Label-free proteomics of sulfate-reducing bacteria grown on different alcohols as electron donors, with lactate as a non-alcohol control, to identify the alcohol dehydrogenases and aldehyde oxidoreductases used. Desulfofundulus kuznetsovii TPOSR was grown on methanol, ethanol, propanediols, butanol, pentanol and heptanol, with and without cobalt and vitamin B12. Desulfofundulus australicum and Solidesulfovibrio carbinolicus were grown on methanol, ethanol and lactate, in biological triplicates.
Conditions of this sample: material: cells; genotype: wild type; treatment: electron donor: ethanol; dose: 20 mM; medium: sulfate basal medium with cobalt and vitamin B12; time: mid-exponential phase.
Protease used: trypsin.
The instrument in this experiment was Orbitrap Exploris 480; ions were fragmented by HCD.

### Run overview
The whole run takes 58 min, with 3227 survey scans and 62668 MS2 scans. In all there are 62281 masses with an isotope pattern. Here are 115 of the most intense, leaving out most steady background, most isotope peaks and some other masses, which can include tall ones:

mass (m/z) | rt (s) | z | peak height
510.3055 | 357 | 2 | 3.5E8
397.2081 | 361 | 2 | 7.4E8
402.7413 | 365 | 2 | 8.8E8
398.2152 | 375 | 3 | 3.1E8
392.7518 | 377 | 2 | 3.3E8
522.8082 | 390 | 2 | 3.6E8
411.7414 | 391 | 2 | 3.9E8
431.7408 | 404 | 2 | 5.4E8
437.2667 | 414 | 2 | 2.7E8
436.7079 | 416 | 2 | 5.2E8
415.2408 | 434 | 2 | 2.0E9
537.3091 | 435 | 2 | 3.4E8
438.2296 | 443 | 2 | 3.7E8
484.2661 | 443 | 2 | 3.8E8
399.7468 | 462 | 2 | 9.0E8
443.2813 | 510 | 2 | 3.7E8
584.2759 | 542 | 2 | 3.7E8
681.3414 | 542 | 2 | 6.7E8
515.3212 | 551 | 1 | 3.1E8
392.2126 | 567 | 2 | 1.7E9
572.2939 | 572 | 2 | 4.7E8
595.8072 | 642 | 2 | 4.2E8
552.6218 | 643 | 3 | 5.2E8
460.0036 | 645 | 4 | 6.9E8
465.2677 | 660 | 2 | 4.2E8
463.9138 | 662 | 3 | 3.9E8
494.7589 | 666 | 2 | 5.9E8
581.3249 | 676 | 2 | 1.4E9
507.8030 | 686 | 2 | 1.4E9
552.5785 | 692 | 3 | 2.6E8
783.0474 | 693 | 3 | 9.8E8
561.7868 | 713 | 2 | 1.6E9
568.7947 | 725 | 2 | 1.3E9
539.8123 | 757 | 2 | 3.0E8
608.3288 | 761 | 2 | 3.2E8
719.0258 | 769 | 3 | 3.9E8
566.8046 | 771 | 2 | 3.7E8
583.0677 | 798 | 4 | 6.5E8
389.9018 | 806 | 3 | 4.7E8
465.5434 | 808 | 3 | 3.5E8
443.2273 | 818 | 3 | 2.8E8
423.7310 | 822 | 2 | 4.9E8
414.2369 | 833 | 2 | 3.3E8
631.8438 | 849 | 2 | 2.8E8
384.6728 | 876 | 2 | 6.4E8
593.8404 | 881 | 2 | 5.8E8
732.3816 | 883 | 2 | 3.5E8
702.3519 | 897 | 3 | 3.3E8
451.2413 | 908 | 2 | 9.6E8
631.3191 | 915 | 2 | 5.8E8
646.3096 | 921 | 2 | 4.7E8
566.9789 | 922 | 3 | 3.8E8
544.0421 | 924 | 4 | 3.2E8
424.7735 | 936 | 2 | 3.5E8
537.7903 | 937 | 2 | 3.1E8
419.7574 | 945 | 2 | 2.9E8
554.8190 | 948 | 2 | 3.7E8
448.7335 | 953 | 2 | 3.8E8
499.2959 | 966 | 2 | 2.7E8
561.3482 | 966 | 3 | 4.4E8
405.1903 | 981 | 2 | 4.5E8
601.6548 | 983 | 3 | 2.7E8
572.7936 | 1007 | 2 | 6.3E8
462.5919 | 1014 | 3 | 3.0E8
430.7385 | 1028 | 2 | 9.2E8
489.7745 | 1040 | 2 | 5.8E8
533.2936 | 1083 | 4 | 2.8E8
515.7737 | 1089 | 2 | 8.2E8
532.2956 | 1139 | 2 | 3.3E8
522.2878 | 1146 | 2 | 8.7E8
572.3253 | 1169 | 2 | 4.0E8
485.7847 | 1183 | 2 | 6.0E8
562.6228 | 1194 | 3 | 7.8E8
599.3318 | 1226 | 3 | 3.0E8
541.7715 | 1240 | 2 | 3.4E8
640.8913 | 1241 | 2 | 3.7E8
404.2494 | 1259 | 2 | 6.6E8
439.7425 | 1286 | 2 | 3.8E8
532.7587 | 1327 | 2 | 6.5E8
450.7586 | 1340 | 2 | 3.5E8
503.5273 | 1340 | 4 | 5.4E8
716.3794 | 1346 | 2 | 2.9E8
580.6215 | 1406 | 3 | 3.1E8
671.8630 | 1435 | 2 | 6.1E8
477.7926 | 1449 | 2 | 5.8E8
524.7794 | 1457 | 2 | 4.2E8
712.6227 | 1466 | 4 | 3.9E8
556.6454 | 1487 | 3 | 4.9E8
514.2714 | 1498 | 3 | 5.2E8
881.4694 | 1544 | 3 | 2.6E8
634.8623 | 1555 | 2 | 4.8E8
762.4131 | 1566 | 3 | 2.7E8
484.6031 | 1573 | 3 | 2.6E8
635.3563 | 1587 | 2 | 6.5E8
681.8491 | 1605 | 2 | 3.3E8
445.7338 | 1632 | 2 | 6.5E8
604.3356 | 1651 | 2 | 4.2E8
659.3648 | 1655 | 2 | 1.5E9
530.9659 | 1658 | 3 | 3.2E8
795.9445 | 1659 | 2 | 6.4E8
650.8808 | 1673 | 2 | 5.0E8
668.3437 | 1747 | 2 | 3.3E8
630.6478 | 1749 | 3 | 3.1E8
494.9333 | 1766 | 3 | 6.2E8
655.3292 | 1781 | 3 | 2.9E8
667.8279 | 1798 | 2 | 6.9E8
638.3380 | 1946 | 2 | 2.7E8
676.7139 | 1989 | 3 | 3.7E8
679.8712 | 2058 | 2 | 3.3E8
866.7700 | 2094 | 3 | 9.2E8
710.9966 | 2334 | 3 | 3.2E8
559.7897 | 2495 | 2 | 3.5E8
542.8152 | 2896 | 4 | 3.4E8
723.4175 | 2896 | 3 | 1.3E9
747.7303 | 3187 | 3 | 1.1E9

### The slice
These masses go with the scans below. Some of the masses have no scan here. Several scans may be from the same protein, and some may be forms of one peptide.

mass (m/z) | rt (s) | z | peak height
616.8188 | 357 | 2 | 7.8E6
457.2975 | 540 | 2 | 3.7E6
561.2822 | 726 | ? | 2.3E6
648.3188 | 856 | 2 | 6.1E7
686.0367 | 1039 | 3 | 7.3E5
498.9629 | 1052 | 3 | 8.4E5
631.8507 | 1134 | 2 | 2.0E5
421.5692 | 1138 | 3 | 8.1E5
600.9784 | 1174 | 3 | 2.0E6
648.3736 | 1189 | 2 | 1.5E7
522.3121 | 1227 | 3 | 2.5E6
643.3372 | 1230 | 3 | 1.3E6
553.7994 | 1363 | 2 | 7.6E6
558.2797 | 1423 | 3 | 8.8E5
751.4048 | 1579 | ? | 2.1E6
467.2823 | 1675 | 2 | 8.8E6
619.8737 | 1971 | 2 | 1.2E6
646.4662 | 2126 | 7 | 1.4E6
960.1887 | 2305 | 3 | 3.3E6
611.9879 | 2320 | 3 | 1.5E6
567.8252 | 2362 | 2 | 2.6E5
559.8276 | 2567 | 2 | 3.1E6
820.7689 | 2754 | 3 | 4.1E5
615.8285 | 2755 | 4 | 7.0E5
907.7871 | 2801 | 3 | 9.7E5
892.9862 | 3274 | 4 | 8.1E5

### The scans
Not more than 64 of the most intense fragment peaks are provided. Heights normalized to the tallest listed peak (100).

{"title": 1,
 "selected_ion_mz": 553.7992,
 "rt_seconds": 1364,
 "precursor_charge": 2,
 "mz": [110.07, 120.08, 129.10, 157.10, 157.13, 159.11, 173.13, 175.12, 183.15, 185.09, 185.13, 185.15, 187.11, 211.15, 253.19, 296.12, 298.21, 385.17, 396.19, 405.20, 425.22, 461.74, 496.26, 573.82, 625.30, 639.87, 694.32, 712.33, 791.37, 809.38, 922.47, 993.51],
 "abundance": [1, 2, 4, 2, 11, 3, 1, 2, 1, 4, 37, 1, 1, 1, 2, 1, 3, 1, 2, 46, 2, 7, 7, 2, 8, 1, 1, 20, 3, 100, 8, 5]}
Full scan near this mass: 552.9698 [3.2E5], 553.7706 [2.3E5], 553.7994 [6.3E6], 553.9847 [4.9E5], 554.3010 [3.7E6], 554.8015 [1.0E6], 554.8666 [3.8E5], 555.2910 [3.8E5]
First choice: LALPSEASYR
P(correct): 0.99
Protein: Phenylalanine--tRNA ligase beta subunit (pheT, A0A4V0YR52, Solidesulfovibrio carbinolicus)
Fragment annotation: 175.12 = y1 +R, 425.22 = y3 +SY, 496.26 = y4 +A, 625.30 = y5 +E, 712.33 = y6 +S, 809.38 = y7 +P, 405.20 = y7^2, 922.47 = y8 +L, 461.74 = y8^2, 993.51 = y9 +A, 185.13 = b2 +LA, 298.21 = b3 +L, 694.32 = y6-H2O, 791.37 = y7-H2O, 396.19 = y7-H2O^2, 157.13 = a2, 157.10 = int. PS-CO, 183.15 = int. LP-CO, 185.09 = int. PS, 211.15 = int. LP, 385.17 = int. PSEA

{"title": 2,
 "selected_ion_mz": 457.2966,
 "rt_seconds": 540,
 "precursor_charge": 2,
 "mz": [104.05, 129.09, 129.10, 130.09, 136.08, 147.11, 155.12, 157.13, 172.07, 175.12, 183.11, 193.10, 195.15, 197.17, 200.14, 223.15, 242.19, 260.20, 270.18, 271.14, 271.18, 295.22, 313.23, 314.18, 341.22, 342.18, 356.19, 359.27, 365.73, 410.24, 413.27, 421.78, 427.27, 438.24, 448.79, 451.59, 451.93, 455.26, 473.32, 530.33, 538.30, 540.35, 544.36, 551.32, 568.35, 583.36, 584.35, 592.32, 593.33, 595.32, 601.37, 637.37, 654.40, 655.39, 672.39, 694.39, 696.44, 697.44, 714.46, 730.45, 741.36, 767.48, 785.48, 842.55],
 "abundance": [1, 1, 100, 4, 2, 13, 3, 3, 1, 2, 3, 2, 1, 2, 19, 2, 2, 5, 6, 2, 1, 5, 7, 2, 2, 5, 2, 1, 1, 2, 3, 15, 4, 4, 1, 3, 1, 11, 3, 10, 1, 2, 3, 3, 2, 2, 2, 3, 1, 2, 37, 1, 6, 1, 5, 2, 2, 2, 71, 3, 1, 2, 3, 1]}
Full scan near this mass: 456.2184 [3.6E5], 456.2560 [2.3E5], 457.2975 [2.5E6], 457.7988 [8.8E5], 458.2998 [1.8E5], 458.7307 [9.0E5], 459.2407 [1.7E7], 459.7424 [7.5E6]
First choice: AKLAGNVIK
P(correct): 0.99
Protein: Phenylalanine--tRNA ligase beta subunit (pheT, A0A4V0YR52, Solidesulfovibrio carbinolicus)
Fragment annotation: 147.11 = y1 +K, 260.20 = y2 +I, 359.27 = y3 +V, 530.33 = y5 +GN, 601.37 = y6 +A, 714.46 = y7 +L, 842.55 = y8 +K, 421.78 = y8^2, 200.14 = b2 +AK, 313.23 = b3 +L, 654.40 = b7, 767.48 = b8 +I, 129.10 = y1-H2O, 130.09 = y1-NH3, 242.19 = y2-H2O, 584.35 = y6-NH3, 413.27 = y8-NH3^2, 183.11 = b2-NH3, 295.22 = b3-H2O, 538.30 = b6-NH3, 637.37 = b7-NH3, 448.79 = precursor-NH3^2, 172.07 = int. GN, 271.14 = int. GNV, 342.18 = int. AGNV, 356.19 = int. LAGN

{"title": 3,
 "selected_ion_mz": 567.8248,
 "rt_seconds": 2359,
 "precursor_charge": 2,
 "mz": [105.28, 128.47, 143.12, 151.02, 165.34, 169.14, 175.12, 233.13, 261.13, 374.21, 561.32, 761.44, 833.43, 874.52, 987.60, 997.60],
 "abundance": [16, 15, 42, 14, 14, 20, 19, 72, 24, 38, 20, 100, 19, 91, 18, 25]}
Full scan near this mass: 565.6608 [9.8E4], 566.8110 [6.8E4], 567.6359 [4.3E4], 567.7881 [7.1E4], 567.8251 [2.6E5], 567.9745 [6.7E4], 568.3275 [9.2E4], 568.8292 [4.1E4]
First choice: M(+15.99)LLSLSWLR
P(correct): 0.99
Protein: Phenylalanine--tRNA ligase beta subunit (pheT, A0A4V0YR52, Solidesulfovibrio carbinolicus)
Fragment annotation: 175.12 = y1 +R, 561.32 = y4 +SWL, 761.44 = y6 +SL, 874.52 = y7 +L, 987.60 = y8 +L, 261.13 = b2 +M(+15.99)L, 374.21 = b3 +L, 233.13 = a2

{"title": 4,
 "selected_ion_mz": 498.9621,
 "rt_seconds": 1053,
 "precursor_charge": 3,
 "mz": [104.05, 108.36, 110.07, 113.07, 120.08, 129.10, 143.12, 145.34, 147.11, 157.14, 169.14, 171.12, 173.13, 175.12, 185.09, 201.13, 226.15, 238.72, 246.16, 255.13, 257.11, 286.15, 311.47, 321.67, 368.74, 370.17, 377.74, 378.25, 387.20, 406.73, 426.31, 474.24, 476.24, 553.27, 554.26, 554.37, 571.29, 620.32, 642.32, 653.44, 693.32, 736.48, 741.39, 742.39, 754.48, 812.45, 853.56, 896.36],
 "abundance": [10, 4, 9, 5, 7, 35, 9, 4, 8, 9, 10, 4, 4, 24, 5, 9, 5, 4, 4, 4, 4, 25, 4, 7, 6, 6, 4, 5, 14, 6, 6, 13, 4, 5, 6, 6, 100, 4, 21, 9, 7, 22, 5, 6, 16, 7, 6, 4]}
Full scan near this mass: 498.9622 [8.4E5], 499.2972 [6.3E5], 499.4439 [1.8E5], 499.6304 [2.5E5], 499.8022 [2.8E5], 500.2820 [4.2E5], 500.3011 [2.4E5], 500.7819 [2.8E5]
First choice: AKIIAGVTVAPSPDR
P(correct): 0.98
Protein: Phenylalanine--tRNA ligase beta subunit (pheT, A0A4V0YR52, Solidesulfovibrio carbinolicus)
Fragment annotation: 175.12 = y1 +R, 387.20 = y3 +PD, 474.24 = y4 +S, 571.29 = y5 +P, 286.15 = y5^2, 642.32 = y6 +A, 321.67 = y6^2, 741.39 = y7 +V, 426.31 = b4, 554.37 = b6 +AG, 653.44 = b7 +V, 754.48 = b8 +T, 377.74 = b8^2, 853.56 = b9 +V, 370.17 = y3-NH3, 553.27 = y5-H2O, 554.26 = y5-NH3, 736.48 = b8-H2O, 368.74 = b8-H2O^2, 143.12 = int. VA-CO, 171.12 = int. VA, 173.13 = int. VT-CO, 185.09 = int. PS, 201.13 = int. VT

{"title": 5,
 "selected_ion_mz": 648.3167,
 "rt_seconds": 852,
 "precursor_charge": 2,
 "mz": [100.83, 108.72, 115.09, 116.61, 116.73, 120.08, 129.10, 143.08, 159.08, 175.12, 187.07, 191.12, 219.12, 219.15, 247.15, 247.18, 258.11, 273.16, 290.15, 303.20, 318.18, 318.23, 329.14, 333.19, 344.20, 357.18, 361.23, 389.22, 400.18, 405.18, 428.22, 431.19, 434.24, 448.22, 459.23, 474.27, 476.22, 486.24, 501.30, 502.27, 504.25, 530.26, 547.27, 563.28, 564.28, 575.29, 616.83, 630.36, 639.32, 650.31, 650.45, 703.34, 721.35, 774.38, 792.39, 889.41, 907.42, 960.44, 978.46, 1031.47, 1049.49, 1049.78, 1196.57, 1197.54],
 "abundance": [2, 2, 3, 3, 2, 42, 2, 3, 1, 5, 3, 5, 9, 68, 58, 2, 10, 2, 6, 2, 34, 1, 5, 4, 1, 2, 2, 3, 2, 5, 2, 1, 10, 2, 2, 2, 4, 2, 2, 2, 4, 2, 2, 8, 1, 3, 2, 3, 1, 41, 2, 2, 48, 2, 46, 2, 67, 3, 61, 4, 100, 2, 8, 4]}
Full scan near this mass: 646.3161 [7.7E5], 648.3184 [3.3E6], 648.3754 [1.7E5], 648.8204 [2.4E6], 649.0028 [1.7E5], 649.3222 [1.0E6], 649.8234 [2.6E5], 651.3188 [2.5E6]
First choice: VFAADAASETSAR
P(correct): 0.99
Protein: Phenylalanine--tRNA ligase beta subunit (pheT, A0A4V0YR52, Solidesulfovibrio carbinolicus)
Fragment annotation: 175.12 = y1 +R, 333.19 = y3 +SA, 434.24 = y4 +T, 563.28 = y5 +E, 650.31 = y6 +S, 721.35 = y7 +A, 792.39 = y8 +A, 907.42 = y9 +D, 978.46 = y10 +A, 1049.49 = y11 +A, 1196.57 = y12 +F, 247.15 = b2 +VF, 318.18 = b3 +A, 389.22 = b4 +A, 504.25 = b5 +D, 575.29 = b6 +A, 703.34 = y7-H2O, 774.38 = y8-H2O, 889.41 = y9-H2O, 960.44 = y10-H2O, 486.24 = b5-H2O, 219.15 = a2, 361.23 = a4, 639.32 = precursor-H2O^2, 115.09 = int. AA-CO, 143.08 = int. AA, 159.08 = int. AS, 187.07 = int. AD, 191.12 = int. FA-CO, 219.12 = int. FA, 258.11 = int. AAD, 290.15 = int. FAA, 329.14 = int. AADA, 405.18 = int. FAAD, 120.08 = imm F

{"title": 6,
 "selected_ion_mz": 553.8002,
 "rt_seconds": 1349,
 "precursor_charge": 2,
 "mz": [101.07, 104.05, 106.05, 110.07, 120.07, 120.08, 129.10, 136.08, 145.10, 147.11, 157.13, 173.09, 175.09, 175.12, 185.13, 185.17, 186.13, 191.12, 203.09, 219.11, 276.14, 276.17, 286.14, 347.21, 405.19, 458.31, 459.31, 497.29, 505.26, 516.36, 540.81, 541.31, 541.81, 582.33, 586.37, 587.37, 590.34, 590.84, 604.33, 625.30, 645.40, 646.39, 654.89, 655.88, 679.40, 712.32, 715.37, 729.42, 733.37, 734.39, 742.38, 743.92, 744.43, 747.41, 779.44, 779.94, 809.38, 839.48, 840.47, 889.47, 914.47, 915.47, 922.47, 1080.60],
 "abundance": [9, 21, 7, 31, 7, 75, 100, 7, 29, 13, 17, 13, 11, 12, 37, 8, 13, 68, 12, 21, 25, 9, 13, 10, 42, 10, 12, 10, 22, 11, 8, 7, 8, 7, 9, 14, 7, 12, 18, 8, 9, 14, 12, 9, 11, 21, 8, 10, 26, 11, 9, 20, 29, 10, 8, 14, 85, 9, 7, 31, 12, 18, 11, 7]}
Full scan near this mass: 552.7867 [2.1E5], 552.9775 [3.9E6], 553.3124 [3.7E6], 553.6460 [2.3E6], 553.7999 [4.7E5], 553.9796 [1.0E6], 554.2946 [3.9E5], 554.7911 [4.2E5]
Same precursor as scan 1 and at about the same time. The peaks in common include that scan's b2, y1, y5, y6, y7, y7^2 and y8.
First choice: LALPSEASYR
P(correct): 0.99
Protein: Phenylalanine--tRNA ligase beta subunit (pheT, A0A4V0YR52, Solidesulfovibrio carbinolicus)
Fragment annotation: 175.12 = y1 +R, 625.30 = y5, 712.32 = y6 +S, 809.38 = y7 +P, 405.19 = y7^2, 922.47 = y8 +L, 185.13 = b2 +LA, 914.47 = b9-H2O, 157.13 = a2, 136.08 = imm Y

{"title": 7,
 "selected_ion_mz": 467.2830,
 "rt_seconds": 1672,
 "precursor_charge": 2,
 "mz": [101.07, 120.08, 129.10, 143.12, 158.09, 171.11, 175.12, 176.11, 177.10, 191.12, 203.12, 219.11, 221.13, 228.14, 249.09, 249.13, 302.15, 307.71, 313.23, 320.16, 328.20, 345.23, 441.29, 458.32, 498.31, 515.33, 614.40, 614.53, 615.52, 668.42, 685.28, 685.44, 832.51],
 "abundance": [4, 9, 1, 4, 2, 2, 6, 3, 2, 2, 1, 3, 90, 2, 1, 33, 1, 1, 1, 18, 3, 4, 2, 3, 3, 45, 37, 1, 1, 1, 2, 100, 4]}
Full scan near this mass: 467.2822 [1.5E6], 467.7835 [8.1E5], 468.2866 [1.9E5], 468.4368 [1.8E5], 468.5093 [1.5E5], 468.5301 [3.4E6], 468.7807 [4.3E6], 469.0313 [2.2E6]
First choice: TFAVGLGLR
P(correct): 0.99
Protein: Phenylalanine--tRNA ligase beta subunit (pheT, A0A4V0YR52, Solidesulfovibrio carbinolicus)
Fragment annotation: 175.12 = y1 +R, 345.23 = y3 +GL, 515.33 = y5 +GL, 614.40 = y6 +V, 307.71 = y6^2, 685.44 = y7 +A, 832.51 = y8 +F, 249.13 = b2 +TF, 320.16 = b3 +A, 158.09 = y1-NH3, 328.20 = y3-NH3, 441.29 = y4-NH3, 668.42 = y7-NH3, 302.15 = b3-H2O, 221.13 = a2, 143.12 = int. AV-CO, 171.11 = int. AV, 191.12 = int. FA-CO, 219.11 = int. FA, 228.14 = int. AVG, 120.08 = imm F

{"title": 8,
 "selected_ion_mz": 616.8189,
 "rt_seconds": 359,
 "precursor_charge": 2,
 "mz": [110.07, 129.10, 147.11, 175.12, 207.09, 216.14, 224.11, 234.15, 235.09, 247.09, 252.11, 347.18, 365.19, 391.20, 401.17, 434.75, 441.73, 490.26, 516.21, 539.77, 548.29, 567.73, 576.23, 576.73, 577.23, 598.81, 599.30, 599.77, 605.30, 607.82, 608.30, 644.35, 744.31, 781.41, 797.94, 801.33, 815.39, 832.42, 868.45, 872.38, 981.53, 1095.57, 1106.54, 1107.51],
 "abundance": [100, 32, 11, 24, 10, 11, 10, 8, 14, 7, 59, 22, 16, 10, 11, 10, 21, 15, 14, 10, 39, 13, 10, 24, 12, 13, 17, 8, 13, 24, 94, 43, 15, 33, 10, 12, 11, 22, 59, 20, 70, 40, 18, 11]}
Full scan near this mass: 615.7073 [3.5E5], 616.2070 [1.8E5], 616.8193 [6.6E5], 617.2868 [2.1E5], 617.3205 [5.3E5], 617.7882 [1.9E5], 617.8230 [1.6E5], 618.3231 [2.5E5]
First choice: HNLSHGNANLR
P(correct): 0.99
Protein: Phenylalanine--tRNA ligase beta subunit (pheT, A0A4V0YR52, Solidesulfovibrio carbinolicus)
Fragment annotation: 175.12 = y1 +R, 644.35 = y6, 781.41 = y7 +H, 391.20 = y7^2, 868.45 = y8 +S, 981.53 = y9 +L, 1095.57 = y10 +N, 548.29 = y10^2, 252.11 = b2 +HN, 365.19 = b3 +L, 539.77 = y10-NH3^2, 235.09 = b2-NH3, 347.18 = b3-H2O, 224.11 = a2, 607.82 = precursor-H2O^2, 110.07 = imm H

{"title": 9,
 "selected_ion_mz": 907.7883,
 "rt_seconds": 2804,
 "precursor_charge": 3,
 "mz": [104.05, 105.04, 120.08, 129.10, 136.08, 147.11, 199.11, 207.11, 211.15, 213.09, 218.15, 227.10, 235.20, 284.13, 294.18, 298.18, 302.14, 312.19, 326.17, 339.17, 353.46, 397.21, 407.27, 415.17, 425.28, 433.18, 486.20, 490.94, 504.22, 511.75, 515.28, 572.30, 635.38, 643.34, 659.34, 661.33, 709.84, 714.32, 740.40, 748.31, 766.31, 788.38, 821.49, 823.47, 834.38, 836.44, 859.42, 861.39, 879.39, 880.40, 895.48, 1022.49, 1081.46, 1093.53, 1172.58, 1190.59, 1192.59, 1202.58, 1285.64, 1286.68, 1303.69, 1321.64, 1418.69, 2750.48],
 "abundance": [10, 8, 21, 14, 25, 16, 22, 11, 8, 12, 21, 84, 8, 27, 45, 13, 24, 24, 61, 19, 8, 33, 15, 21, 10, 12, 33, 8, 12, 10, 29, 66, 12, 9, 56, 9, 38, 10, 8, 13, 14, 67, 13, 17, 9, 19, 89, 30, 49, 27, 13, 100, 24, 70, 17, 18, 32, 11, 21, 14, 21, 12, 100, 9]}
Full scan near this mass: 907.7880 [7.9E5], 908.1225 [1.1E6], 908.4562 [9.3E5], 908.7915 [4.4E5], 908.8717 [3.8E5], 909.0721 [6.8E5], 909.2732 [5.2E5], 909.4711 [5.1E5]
First choice: ETAMAFDLPLTLPEVAYAESGPEAAK
P(correct): 0.99
Protein: Phenylalanine--tRNA ligase beta subunit (pheT, A0A4V0YR52, Solidesulfovibrio carbinolicus)
Fragment annotation: 147.11 = y1 +K, 218.15 = y2 +A, 515.28 = y5 +PEA, 572.30 = y6 +G, 659.34 = y7 +S, 788.38 = y8 +E, 859.42 = y9 +A, 1022.49 = y10 +Y, 511.75 = y10^2, 1093.53 = y11 +A, 1192.59 = y12 +V, 1321.64 = y13 +E, 661.33 = y13^2, 1418.69 = y14 +P, 709.84 = y14^2, 302.14 = b3 +ETA, 433.18 = b4 +M, 504.22 = b5 +A, 766.31 = b7 +FD, 879.39 = b8 +L, 1190.59 = b11 +PLT, 1303.69 = b12 +L, 129.10 = y1-H2O, 213.09 = b2-H2O, 284.13 = b3-H2O, 415.17 = b4-H2O, 486.20 = b5-H2O, 748.31 = b7-H2O, 861.39 = b8-H2O, 1172.58 = b11-H2O, 1285.64 = b12-H2O, 199.11 = int. PE-CO, 211.15 = int. LP, 227.10 = int. PE, 294.18 = int. PLT-H2O, 312.19 = int. PLT, 326.17 = int. DLP, 397.21 = int. PEVA, 425.28 = int. LPLT, 104.05 = imm M, 120.08 = imm F, 136.08 = imm Y

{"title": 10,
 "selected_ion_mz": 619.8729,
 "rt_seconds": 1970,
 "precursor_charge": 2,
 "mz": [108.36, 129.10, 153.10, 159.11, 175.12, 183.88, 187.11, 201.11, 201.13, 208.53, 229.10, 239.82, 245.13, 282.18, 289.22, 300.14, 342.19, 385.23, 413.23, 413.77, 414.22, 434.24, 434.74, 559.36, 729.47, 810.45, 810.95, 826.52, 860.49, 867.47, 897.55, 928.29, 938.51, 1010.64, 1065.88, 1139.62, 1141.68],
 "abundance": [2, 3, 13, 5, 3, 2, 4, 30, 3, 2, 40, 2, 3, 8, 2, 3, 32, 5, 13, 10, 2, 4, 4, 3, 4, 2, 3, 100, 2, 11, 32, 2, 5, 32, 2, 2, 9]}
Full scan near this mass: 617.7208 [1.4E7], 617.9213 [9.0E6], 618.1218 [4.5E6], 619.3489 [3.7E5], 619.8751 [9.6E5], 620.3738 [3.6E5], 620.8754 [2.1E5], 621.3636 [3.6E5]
First choice: PMLAPGLLATVR
P(correct): 0.99
Protein: Phenylalanine--tRNA ligase beta subunit (pheT, A0A4V0YR52, Solidesulfovibrio carbinolicus)
Fragment annotation: 175.12 = y1 +R, 559.36 = y5, 729.47 = y7 +GL, 826.52 = y8 +P, 413.77 = y8^2, 897.55 = y9 +A, 1010.64 = y10 +L, 1141.68 = y11 +M, 229.10 = b2 +PM, 342.19 = b3 +L, 413.23 = b4 +A, 201.11 = a2, 385.23 = a4, 245.13 = int. ML, 282.18 = int. LAP

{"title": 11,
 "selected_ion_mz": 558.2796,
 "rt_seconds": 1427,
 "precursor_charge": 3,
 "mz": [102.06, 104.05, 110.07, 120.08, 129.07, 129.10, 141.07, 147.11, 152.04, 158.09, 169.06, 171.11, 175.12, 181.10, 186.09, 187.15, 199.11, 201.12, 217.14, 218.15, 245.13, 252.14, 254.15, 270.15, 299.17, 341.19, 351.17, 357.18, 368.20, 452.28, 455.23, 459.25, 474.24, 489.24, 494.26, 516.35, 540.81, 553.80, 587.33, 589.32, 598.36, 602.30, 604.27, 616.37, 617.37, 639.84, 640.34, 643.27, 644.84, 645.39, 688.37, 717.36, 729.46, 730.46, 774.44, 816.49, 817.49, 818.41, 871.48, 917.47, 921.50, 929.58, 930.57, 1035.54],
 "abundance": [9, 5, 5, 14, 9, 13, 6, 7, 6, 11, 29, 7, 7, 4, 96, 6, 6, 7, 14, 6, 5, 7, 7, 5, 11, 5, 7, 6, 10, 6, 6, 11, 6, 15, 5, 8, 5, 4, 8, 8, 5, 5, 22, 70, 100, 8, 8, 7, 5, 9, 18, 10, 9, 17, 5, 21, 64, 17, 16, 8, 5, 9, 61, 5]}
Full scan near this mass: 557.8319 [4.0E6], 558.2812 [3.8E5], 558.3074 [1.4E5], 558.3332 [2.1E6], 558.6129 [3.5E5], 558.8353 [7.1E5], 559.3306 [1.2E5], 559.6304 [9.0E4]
First choice: NAAEGEAIVTLDGQER
P(correct): 0.99
Protein: Phenylalanine--tRNA ligase beta subunit (pheT, A0A4V0YR52, Solidesulfovibrio carbinolicus)
Fragment annotation: 175.12 = y1 +R, 489.24 = y4 +GQE, 604.27 = y5 +D, 717.36 = y6 +L, 818.41 = y7 +T, 917.47 = y8 +V, 459.25 = y8^2, 186.09 = b2 +NA, 643.27 = b7, 169.06 = b2-NH3, 158.09 = a2, 102.06 = imm E
Probably co-isolated: GQLSIPTGTLK [z=2] - 147.11 = y1, 299.17 = b3, 616.37 = y6, 729.46 = y7, 816.49 = y8, 929.58 = y9

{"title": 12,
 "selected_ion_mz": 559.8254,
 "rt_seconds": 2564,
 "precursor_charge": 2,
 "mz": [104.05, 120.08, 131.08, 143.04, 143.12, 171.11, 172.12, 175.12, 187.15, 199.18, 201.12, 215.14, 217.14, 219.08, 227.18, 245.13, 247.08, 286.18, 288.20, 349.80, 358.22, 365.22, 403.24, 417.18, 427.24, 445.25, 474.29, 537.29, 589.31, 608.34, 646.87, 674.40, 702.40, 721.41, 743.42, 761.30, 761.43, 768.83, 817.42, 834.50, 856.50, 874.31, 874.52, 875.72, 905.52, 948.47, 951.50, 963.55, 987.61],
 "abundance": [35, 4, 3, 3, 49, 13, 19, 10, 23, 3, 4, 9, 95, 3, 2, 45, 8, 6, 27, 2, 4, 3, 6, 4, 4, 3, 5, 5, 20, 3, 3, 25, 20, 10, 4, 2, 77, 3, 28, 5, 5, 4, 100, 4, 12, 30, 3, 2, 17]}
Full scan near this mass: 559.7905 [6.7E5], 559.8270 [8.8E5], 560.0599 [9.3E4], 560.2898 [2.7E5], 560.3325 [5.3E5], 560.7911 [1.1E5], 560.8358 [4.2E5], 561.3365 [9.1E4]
Against scan 3, this peptide measures about 16.00 Da lighter. The peaks in common include scan 3's y1, y6, y7 and y8. Shifted by that mass: scan 3's b2 to 245.13, b3 to 358.22.
First choice: MLLSLSWLR
P(correct): 0.99
Protein: Phenylalanine--tRNA ligase beta subunit (pheT, A0A4V0YR52, Solidesulfovibrio carbinolicus)
Fragment annotation: 175.12 = y1 +R, 288.20 = y2 +L, 474.29 = y3 +W, 674.40 = y5 +LS, 761.43 = y6 +S, 874.52 = y7 +L, 987.61 = y8 +L, 245.13 = b2 +ML, 358.22 = b3 +L, 445.25 = b4 +S, 743.42 = y6-H2O, 856.50 = y7-H2O, 427.24 = b4-H2O, 217.14 = a2, 199.18 = int. LL-CO, 201.12 = int. LS, 227.18 = int. LL, 104.05 = imm M
Probably co-isolated: GIMDIWDLR [z=2] - 171.11 = b2, 403.24 = y3, 417.18 = b4, 589.31 = y4, 702.40 = y5, 817.42 = y6, 948.47 = y7

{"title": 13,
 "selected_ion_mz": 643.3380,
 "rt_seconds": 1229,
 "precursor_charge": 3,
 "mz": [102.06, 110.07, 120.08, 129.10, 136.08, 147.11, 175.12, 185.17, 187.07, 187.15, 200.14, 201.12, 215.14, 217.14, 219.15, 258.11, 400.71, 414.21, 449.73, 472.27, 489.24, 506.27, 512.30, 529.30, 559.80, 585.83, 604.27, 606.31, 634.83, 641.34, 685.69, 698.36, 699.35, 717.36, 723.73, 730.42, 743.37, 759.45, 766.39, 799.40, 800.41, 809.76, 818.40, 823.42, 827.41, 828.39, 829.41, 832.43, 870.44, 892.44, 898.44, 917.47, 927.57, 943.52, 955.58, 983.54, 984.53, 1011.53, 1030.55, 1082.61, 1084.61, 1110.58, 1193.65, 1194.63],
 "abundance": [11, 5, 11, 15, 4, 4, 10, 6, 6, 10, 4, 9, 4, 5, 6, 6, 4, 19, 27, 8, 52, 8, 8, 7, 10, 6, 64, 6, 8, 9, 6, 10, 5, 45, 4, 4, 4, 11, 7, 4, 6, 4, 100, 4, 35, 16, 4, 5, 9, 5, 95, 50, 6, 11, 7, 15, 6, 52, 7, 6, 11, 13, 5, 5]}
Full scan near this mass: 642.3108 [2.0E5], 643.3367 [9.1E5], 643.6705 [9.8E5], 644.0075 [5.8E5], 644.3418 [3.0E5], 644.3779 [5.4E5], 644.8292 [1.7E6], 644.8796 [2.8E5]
Relative to scan 11, the neutral mass is about 255.18 Da heavier. Recurring here: that scan's y1, y4, y5, y6, y7 and y8. Shifted by that mass: scan 11's b7 to 898.44 (b9 here).
First choice: VRNAAEGEAIVTLDGQER
P(correct): 0.99
Protein: Phenylalanine--tRNA ligase beta subunit (pheT, A0A4V0YR52, Solidesulfovibrio carbinolicus)
Fragment annotation: 175.12 = y1 +R, 489.24 = y4 +GQE, 604.27 = y5 +D, 717.36 = y6 +L, 818.40 = y7 +T, 917.47 = y8 +V, 1030.55 = y9 +I, 512.30 = b5, 641.34 = b6 +E, 698.36 = b7 +G, 827.41 = b8 +E, 414.21 = b8^2, 898.44 = b9 +A, 449.73 = b9^2, 1011.53 = b10 +I, 506.27 = b10^2, 699.35 = y6-H2O, 828.39 = y16-NH3^2, 870.44 = a9, 187.07 = int. EG, 187.15 = int. TL-CO, 201.12 = int. VT, 215.14 = int. TL, 258.11 = int. QE, 102.06 = imm E

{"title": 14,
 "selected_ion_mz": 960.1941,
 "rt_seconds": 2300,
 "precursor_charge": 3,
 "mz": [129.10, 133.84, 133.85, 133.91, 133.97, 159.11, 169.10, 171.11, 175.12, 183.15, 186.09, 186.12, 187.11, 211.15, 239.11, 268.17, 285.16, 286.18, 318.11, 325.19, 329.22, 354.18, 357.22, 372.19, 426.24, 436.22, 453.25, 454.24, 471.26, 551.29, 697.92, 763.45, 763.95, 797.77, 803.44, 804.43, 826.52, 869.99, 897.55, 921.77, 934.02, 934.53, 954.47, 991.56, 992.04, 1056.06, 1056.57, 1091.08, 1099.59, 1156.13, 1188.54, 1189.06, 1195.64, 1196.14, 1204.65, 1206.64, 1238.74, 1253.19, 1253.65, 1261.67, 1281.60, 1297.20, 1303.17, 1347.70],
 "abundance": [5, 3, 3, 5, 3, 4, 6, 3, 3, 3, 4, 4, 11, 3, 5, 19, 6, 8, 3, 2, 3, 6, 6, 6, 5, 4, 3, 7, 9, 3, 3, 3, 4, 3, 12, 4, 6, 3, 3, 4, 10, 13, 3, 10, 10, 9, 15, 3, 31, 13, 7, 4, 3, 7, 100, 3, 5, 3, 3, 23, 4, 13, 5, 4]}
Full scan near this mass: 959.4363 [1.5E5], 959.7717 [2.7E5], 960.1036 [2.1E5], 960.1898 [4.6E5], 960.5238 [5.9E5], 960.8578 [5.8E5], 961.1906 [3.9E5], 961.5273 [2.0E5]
Against scan 10, this peptide measures about 1639.83 Da heavier. Recurring here: scan 10's y1, y8 and y9.
First choice: VSVANPLSEDQNVMRPMLAPGLLATVR
P(correct): 0.90
Protein: Phenylalanine--tRNA ligase beta subunit (pheT, A0A4V0YR52, Solidesulfovibrio carbinolicus)
Fragment annotation: 175.12 = y1 +R, 826.52 = y8, 897.55 = y9 +A, 1238.74 = y12 +PML, 697.92 = y13^2 +R, 763.45 = y14^2 +M, 869.99 = y16^2 +NV, 934.02 = y17^2 +Q, 991.56 = y18^2 +D, 1056.06 = y19^2 +E, 1099.59 = y20^2 +S, 1156.13 = y21^2 +L, 1204.65 = y22^2 +P, 1261.67 = y23^2 +N, 1297.20 = y24^2 +A, 187.11 = b2 +VS, 286.18 = b3 +V, 357.22 = b4 +A, 471.26 = b5 +N, 1303.17 = b25^2, 1091.08 = y20-NH3^2, 1195.64 = y22-H2O^2, 1196.14 = y22-NH3^2, 169.10 = b2-H2O, 268.17 = b3-H2O, 453.25 = b5-H2O, 454.24 = b5-NH3, 551.29 = b6-NH3, 159.11 = a2, 329.22 = a4, 171.11 = int. VA, 183.15 = int. PL-CO, 186.09 = int. AN, 211.15 = int. PL, 285.16 = int. VAN, 325.19 = int. NPL, 372.19 = int. SVAN, 763.95 = y14^2 iso1, 934.53 = y17^2 iso1, 1056.57 = y19^2 iso1

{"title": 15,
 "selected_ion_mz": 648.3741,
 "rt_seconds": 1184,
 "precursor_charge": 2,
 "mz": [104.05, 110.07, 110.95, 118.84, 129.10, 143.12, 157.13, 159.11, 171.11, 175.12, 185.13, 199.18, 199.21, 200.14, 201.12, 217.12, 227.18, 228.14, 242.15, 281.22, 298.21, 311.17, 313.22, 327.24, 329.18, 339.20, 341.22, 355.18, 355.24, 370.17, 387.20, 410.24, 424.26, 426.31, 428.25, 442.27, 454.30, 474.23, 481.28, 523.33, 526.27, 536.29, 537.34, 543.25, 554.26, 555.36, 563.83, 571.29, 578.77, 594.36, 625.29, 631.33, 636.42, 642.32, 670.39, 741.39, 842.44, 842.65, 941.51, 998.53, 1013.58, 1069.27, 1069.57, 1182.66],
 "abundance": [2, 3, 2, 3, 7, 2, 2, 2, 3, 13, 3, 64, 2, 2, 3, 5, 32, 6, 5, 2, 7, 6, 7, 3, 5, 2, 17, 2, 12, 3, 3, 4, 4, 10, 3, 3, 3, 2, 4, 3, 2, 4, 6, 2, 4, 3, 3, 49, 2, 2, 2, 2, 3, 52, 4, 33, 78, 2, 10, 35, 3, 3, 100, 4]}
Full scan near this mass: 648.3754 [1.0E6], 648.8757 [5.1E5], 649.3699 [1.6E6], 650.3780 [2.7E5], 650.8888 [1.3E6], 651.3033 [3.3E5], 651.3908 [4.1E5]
Relative to scan 4, this peptide measures about 199.13 Da lighter. Shared peaks include scan 4's y1, y3, y4, y5, y6 and y7. Moved by the same mass: that scan's b4 to 227.18 (b2 here), b6 to 355.24 (b4 here), b7 to 454.30 (b5 here), b8 to 555.36 (b6 here).
First choice: IIAGVTVAPSPDR
P(correct): 0.99
Protein: Phenylalanine--tRNA ligase beta subunit (pheT, A0A4V0YR52, Solidesulfovibrio carbinolicus)
Fragment annotation: 175.12 = y1 +R, 387.20 = y3 +PD, 474.23 = y4 +S, 571.29 = y5 +P, 642.32 = y6 +A, 741.39 = y7 +V, 842.44 = y8 +T, 941.51 = y9 +V, 998.53 = y10 +G, 1069.57 = y11 +A, 1182.66 = y12 +I, 227.18 = b2 +II, 298.21 = b3 +A, 355.24 = b4 +G, 454.30 = b5 +V, 555.36 = b6 +T, 370.17 = y3-NH3, 554.26 = y5-NH3, 625.29 = y6-NH3, 537.34 = b6-H2O, 636.42 = b7-H2O, 199.18 = a2, 327.24 = a4, 426.31 = a5, 143.12 = int. VA-CO, 157.13 = int. IA-CO, 171.11 = int. VA, 185.13 = int. IA, 201.12 = int. VT, 228.14 = int. AGV, 242.15 = int. IAG, 329.18 = int. AGVT, 341.22 = int. IAGV

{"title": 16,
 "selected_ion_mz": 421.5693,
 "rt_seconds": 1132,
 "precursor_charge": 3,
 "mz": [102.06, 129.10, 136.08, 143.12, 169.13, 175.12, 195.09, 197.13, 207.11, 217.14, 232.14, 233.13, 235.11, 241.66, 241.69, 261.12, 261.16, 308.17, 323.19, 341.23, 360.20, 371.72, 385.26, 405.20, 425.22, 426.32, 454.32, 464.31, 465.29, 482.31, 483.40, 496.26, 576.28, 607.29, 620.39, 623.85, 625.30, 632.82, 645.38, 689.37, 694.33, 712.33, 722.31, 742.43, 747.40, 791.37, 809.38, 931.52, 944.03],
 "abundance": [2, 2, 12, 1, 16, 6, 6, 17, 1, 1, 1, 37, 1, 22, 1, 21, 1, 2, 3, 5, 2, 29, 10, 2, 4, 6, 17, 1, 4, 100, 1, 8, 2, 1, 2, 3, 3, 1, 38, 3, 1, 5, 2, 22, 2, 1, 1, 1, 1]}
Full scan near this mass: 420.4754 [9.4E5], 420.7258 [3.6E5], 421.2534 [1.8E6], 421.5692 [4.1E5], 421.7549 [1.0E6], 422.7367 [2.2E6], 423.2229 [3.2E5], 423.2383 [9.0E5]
Relative to scan 6, the neutral mass is about 156.10 Da heavier. Shared peaks include that scan's y1, y5, y6, y7 and y7^2. Shifted by that mass: that scan's b2 to 341.23 (b3 here).
First choice: RLALPSEASYR
P(correct): 0.99
Protein: Phenylalanine--tRNA ligase beta subunit (pheT, A0A4V0YR52, Solidesulfovibrio carbinolicus)
Fragment annotation: 175.12 = y1 +R, 425.22 = y3 +SY, 496.26 = y4 +A, 625.30 = y5 +E, 712.33 = y6 +S, 809.38 = y7 +P, 405.20 = y7^2, 341.23 = b3 +RLA, 454.32 = b4 +L, 607.29 = y5-H2O, 694.33 = y6-H2O, 791.37 = y7-H2O, 620.39 = b6-H2O, 426.32 = a4, 102.06 = imm E, 136.08 = imm Y
Probably co-isolated: VPYPPLR [z=2] - 197.13 = b2, 360.20 = b3, 385.26 = y3, 482.31 = y4, 645.38 = y5, 742.43 = y6

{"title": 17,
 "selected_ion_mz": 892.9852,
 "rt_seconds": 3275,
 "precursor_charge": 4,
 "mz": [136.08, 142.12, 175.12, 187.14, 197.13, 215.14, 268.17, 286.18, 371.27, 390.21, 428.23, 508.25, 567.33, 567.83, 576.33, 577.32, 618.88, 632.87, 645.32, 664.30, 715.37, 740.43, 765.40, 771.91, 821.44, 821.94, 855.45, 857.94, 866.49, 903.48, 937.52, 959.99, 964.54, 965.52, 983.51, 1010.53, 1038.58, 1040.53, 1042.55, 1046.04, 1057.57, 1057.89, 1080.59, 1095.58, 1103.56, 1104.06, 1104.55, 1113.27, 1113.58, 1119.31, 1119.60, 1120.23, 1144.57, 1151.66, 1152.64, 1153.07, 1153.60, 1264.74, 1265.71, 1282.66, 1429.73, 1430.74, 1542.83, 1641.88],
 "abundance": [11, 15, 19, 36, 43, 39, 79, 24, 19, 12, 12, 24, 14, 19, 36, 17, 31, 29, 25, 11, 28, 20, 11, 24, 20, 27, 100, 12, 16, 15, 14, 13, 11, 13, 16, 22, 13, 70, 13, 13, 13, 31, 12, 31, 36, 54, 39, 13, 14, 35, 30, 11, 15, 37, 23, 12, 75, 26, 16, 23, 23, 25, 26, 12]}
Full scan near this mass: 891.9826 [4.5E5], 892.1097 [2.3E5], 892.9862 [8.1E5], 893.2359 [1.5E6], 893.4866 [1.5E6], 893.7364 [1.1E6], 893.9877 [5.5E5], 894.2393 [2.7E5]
First choice: LTAIGQRPISNIVDATNYVLFELGQPLHAFDR
P(correct): 0.99
Protein: Phenylalanine--tRNA ligase beta subunit (pheT, A0A4V0YR52, Solidesulfovibrio carbinolicus)
Fragment annotation: 175.12 = y1 +R, 508.25 = y4 +AFD, 645.32 = y5 +H, 855.45 = y7 +PL, 428.23 = y7^2, 983.51 = y8 +Q, 1040.53 = y9 +G, 1153.60 = y10 +L, 577.32 = y10^2, 1282.66 = y11 +E, 1429.73 = y12 +F, 715.37 = y12^2, 1542.83 = y13 +L, 771.91 = y13^2, 1641.88 = y14 +V, 821.44 = y14^2, 959.99 = y16^2 +NY, 1010.53 = y17^2 +T, 1046.04 = y18^2 +A, 1103.56 = y19^2 +D, 1153.07 = y20^2 +V, 1057.57 = y28^3, 215.14 = b2 +LT, 286.18 = b3 +A, 740.43 = b7, 1151.66 = b11, 576.33 = b11^2, 1264.74 = b12 +I, 632.87 = b12^2, 964.54 = b18^2, 1144.57 = y20-NH3^2, 197.13 = b2-H2O, 268.17 = b3-H2O, 567.33 = b11-H2O^2, 567.83 = b11-NH3^2, 187.14 = a2, 390.21 = int. LFE, 136.08 = imm Y, 821.94 = y14^2 iso1, 1104.06 = y19^2 iso1, 1430.74 = y12 iso1

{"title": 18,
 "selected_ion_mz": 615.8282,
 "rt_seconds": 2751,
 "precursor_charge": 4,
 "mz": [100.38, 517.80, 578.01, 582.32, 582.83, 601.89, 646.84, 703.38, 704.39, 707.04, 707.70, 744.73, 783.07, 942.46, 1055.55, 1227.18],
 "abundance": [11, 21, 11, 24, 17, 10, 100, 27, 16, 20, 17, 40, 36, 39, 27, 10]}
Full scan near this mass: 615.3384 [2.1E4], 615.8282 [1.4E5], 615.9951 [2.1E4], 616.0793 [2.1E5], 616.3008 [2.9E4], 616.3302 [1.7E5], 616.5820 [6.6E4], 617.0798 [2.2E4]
First choice: LDLEREADLIEEVGRVYGLDR
P(correct): 0.90
Protein: Phenylalanine--tRNA ligase beta subunit (pheT, A0A4V0YR52, Solidesulfovibrio carbinolicus)
Fragment annotation: 517.80 = y9^2, 582.32 = y10^2 +E, 646.84 = y11^2 +E, 703.38 = y12^2 +I, 707.04 = y18^3, 744.73 = y19^3 +L, 783.07 = y20^3 +D, 942.46 = b8, 1055.55 = b9 +L

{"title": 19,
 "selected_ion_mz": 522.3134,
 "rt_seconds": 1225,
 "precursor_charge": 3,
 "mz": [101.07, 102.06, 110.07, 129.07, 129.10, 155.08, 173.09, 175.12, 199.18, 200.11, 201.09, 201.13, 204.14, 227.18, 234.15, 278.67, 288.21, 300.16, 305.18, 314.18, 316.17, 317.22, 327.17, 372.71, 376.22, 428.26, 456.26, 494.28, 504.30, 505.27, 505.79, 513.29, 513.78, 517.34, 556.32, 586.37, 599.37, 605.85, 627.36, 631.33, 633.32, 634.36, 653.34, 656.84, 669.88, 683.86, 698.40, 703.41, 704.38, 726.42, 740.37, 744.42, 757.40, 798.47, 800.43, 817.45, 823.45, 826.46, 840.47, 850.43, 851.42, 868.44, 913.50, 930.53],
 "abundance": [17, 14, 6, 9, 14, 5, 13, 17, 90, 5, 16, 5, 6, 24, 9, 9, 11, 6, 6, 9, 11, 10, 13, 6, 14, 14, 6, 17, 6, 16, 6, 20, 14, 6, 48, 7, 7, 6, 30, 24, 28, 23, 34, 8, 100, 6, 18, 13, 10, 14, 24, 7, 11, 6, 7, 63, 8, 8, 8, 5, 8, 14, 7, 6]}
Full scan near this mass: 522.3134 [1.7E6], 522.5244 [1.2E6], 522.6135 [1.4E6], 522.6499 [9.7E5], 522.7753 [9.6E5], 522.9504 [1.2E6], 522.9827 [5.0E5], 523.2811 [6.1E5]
Against scan 15, the neutral mass is about 269.18 Da heavier. The peaks in common include that scan's b2 and y1. Shifted by that mass: that scan's y5 to 840.47 (y7 here).
First choice: IIAGVTVAPSPDRIR
P(correct): 0.99
Protein: Phenylalanine--tRNA ligase beta subunit (pheT, A0A4V0YR52, Solidesulfovibrio carbinolicus)
Fragment annotation: 175.12 = y1 +R, 288.21 = y2 +I, 840.47 = y7, 456.26 = y8^2 +A, 505.79 = y9^2 +V, 556.32 = y10^2 +T, 605.85 = y11^2 +V, 634.36 = y12^2 +G, 669.88 = y13^2 +A, 726.42 = y14^2 +I, 227.18 = b2 +II, 823.45 = y7-NH3, 199.18 = a2
Probably co-isolated: RSLAQAAQSPFYAR [z=3] - 428.26 = b4, 627.36 = b6, 653.34 = y5, 698.40 = b7, 740.37 = y6, 826.46 = b8, 868.44 = y7, 913.50 = b9

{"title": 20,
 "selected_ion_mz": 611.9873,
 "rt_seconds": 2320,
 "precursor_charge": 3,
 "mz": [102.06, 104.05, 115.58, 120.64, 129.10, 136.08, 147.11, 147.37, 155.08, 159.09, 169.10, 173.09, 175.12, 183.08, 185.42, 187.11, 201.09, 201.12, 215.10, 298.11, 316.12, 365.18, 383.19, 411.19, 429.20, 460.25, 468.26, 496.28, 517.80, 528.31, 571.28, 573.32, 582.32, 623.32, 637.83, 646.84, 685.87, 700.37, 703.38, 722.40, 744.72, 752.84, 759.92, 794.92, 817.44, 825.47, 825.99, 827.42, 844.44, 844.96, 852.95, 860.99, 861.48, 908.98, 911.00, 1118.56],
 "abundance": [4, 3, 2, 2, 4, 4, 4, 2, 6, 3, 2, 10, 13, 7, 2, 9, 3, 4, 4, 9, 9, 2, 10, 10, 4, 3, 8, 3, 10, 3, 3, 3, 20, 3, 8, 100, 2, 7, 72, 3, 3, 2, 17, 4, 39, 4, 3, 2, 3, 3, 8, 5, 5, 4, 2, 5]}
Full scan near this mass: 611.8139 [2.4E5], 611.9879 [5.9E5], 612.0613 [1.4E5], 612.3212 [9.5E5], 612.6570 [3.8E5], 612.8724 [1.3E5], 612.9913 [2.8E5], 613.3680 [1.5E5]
Relative to scan 18, the neutral mass is about 626.34 Da lighter. Shared peaks include that scan's y9^2, y10^2, y11^2 and y12^2. Moved by the same mass: scan 18's b8 to 316.12 (b3 here), b9 to 429.20 (b4 here).
First choice: EADLIEEVGRVYGLDR
P(correct): 0.99
Protein: Phenylalanine--tRNA ligase beta subunit (pheT, A0A4V0YR52, Solidesulfovibrio carbinolicus)
Fragment annotation: 175.12 = y1 +R, 460.25 = y4 +GLD, 623.32 = y5 +Y, 468.26 = y8^2 +GRV, 517.80 = y9^2 +V, 582.32 = y10^2 +E, 646.84 = y11^2 +E, 703.38 = y12^2 +I, 759.92 = y13^2 +L, 817.44 = y14^2 +D, 852.95 = y15^2 +A, 201.09 = b2 +EA, 316.12 = b3 +D, 429.20 = b4 +L, 637.83 = y11-H2O^2, 844.44 = y15-NH3^2, 183.08 = b2-H2O, 298.11 = b3-H2O, 411.19 = b4-H2O, 102.06 = a1, 173.09 = a2, 136.08 = imm Y

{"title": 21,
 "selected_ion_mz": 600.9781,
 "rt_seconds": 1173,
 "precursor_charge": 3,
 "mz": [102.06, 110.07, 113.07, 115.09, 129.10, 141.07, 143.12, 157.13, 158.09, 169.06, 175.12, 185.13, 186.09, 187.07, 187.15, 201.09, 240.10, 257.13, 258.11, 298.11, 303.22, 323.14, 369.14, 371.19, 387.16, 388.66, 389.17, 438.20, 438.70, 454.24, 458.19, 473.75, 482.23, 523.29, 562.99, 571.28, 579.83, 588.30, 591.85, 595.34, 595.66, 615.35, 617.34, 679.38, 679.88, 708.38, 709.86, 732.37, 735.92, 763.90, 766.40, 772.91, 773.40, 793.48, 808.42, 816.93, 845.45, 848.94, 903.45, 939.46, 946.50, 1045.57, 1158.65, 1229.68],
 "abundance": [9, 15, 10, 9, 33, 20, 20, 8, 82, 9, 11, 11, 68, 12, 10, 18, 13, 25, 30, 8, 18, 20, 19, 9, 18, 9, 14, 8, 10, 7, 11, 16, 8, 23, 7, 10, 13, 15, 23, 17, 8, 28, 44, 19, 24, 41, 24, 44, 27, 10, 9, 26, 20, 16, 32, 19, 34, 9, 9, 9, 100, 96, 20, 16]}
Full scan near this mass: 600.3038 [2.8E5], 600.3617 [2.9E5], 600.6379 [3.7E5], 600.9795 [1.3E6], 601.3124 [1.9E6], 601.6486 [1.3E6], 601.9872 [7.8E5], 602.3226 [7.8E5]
Compared with scan 11, this peptide measures about 128.10 Da heavier. The peaks in common include that scan's b2. Moved by the same mass: that scan's y1 to 303.22 (y2 here), y4 to 617.34 (y5 here), y5 to 732.37 (y6 here), y6 to 845.45 (y7 here), y7 to 946.50 (y8 here).
First choice: NAAEGEAIVTLDGQERK
P(correct): 0.99
Protein: Phenylalanine--tRNA ligase beta subunit (pheT, A0A4V0YR52, Solidesulfovibrio carbinolicus)
Fragment annotation: 303.22 = y2 +RK, 617.34 = y5 +GQE, 732.37 = y6 +D, 845.45 = y7 +L, 946.50 = y8 +T, 473.75 = y8^2, 1045.57 = y9 +V, 523.29 = y9^2, 1158.65 = y10 +I, 579.83 = y10^2, 1229.68 = y11 +A, 615.35 = y11^2, 679.88 = y12^2 +E, 708.38 = y13^2 +G, 772.91 = y14^2 +E, 808.42 = y15^2 +A, 186.09 = b2 +NA, 257.13 = b3 +A, 129.10 = y1-H2O, 763.90 = y14-H2O^2, 169.06 = b2-NH3, 240.10 = b3-NH3, 369.14 = b4-NH3, 158.09 = a2, 157.13 = int. AI-CO, 185.13 = int. AI, 187.07 = int. EG, 201.09 = int. AE, 258.11 = int. QE, 371.19 = int. GEAI, 387.16 = int. AEGE, 102.06 = imm E

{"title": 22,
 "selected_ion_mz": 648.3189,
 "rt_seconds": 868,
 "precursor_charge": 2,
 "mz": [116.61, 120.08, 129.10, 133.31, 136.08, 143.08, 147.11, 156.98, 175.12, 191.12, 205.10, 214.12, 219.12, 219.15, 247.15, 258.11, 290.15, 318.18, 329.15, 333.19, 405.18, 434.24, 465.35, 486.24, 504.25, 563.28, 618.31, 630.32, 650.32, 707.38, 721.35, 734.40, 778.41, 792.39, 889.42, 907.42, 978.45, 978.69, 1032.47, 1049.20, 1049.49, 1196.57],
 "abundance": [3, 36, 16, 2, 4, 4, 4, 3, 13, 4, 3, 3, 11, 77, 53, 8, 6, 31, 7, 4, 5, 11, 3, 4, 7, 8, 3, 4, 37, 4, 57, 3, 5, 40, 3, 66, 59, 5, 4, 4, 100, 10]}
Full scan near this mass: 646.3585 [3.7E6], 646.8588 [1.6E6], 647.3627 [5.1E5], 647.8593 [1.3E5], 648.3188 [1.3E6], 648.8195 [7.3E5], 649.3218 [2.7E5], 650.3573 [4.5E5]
The same precursor as scan 5 and at about the same time. The peaks in common include scan 5's y5, y6, y7, y8, y9, y10, y11 and y12.
First choice: VFAADAASETSAR
P(correct): 0.99
Protein: Phenylalanine--tRNA ligase beta subunit (pheT, A0A4V0YR52, Solidesulfovibrio carbinolicus)
Fragment annotation: 175.12 = y1 +R, 333.19 = y3 +SA, 434.24 = y4 +T, 563.28 = y5 +E, 650.32 = y6 +S, 721.35 = y7 +A, 792.39 = y8 +A, 907.42 = y9 +D, 978.45 = y10 +A, 1049.49 = y11 +A, 1196.57 = y12 +F, 247.15 = b2 +VF, 318.18 = b3 +A, 504.25 = b5 +AD, 889.42 = y9-H2O, 486.24 = b5-H2O, 1032.47 = b11-H2O, 219.15 = a2, 143.08 = int. AA, 191.12 = int. FA-CO, 219.12 = int. FA, 258.11 = int. AAD, 290.15 = int. FAA, 329.15 = int. AADA, 405.18 = int. FAAD, 120.08 = imm F

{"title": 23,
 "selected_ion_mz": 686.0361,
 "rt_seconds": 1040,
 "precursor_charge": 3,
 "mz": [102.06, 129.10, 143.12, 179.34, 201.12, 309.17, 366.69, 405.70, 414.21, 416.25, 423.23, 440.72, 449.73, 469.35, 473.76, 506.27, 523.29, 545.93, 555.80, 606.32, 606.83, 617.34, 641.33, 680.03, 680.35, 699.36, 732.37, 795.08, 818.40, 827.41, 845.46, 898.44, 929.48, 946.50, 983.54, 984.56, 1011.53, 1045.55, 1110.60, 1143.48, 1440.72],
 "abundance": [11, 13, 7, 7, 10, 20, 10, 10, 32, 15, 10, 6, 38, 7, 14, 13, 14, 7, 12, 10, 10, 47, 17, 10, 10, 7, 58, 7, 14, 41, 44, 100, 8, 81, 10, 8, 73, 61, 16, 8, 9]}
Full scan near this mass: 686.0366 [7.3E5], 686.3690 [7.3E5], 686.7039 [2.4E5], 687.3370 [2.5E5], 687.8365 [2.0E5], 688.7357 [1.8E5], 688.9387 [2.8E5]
Relative to scan 13, this peptide measures about 128.09 Da heavier. Shared peaks include scan 13's b6, b8, b8^2, b9, b9^2, b10 and b10^2. Shifted by that mass: scan 13's y4 to 617.34 (y5 here), y5 to 732.37 (y6 here), y6 to 845.46 (y7 here), y7 to 946.50 (y8 here), y8 to 1045.55 (y9 here).
First choice: VRNAAEGEAIVTLDGQERK
P(correct): 0.90
Protein: Phenylalanine--tRNA ligase beta subunit (pheT, A0A4V0YR52, Solidesulfovibrio carbinolicus)
Fragment annotation: 617.34 = y5, 309.17 = y5^2, 732.37 = y6 +D, 366.69 = y6^2, 845.46 = y7 +L, 423.23 = y7^2, 946.50 = y8 +T, 473.76 = y8^2, 1045.55 = y9 +V, 523.29 = y9^2, 641.33 = b6, 827.41 = b8 +GE, 414.21 = b8^2, 898.44 = b9 +A, 449.73 = b9^2, 1011.53 = b10 +I, 506.27 = b10^2, 1110.60 = b11 +V, 555.80 = b11^2, 606.32 = b12^2 +T, 129.10 = y1-H2O, 929.48 = y8-NH3, 606.83 = y11-NH3^2, 440.72 = b9-H2O^2, 983.54 = a10, 680.03 = precursor-H2O^3, 680.35 = precursor-NH3^3, 201.12 = int. VT, 102.06 = imm E

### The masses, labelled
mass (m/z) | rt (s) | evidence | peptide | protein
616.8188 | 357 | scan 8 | HNLSHGNANLR | pheT
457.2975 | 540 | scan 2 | AKLAGNVIK | pheT
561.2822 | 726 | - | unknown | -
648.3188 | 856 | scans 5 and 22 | VFAADAASETSAR | pheT
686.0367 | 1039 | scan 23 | VRNAAEGEAIVTLDGQERK | pheT
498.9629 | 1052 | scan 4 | AKIIAGVTVAPSPDR | pheT
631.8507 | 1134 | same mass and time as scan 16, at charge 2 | RLALPSEASYR | pheT
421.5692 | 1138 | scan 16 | RLALPSEASYR | pheT
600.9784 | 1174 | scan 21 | NAAEGEAIVTLDGQERK | pheT
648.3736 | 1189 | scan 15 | IIAGVTVAPSPDR | pheT
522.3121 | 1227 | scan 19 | IIAGVTVAPSPDRIR | pheT
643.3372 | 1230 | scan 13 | VRNAAEGEAIVTLDGQER | pheT
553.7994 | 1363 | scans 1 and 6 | LALPSEASYR | pheT
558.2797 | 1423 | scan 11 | NAAEGEAIVTLDGQER | pheT
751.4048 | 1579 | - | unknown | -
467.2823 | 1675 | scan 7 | TFAVGLGLR | pheT
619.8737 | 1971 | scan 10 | PMLAPGLLATVR | pheT
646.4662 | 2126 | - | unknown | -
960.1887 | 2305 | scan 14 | VSVANPLSEDQNVMRPMLAPGLLATVR | pheT
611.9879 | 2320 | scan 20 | EADLIEEVGRVYGLDR | pheT
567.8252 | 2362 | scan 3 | M(+15.99)LLSLSWLR | pheT
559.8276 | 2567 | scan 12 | MLLSLSWLR | pheT
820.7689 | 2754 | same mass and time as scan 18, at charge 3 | LDLEREADLIEEVGRVYGLDR | pheT
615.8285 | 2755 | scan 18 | LDLEREADLIEEVGRVYGLDR | pheT
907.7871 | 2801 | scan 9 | ETAMAFDLPLTLPEVAYAESGPEAAK | pheT
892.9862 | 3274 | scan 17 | LTAIGQRPISNIVDATNYVLFELGQPLHAFDR | pheT

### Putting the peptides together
- Scans 1, 2, 3, 4, 5, 6, 7, 8, 9, 10, 11, 12, 13, 14, 15, 16, 17, 18, 19, 20, 21, 22 and 23: 20 peptides of Phenylalanine--tRNA ligase beta subunit (pheT, A0A4V0YR52, Solidesulfovibrio carbinolicus). These scans cover residues 1-9, 179-204, 221-237, 240-299, 352-362, 457-477, 506-514, 538-575 and 582-594 of its 801 residues.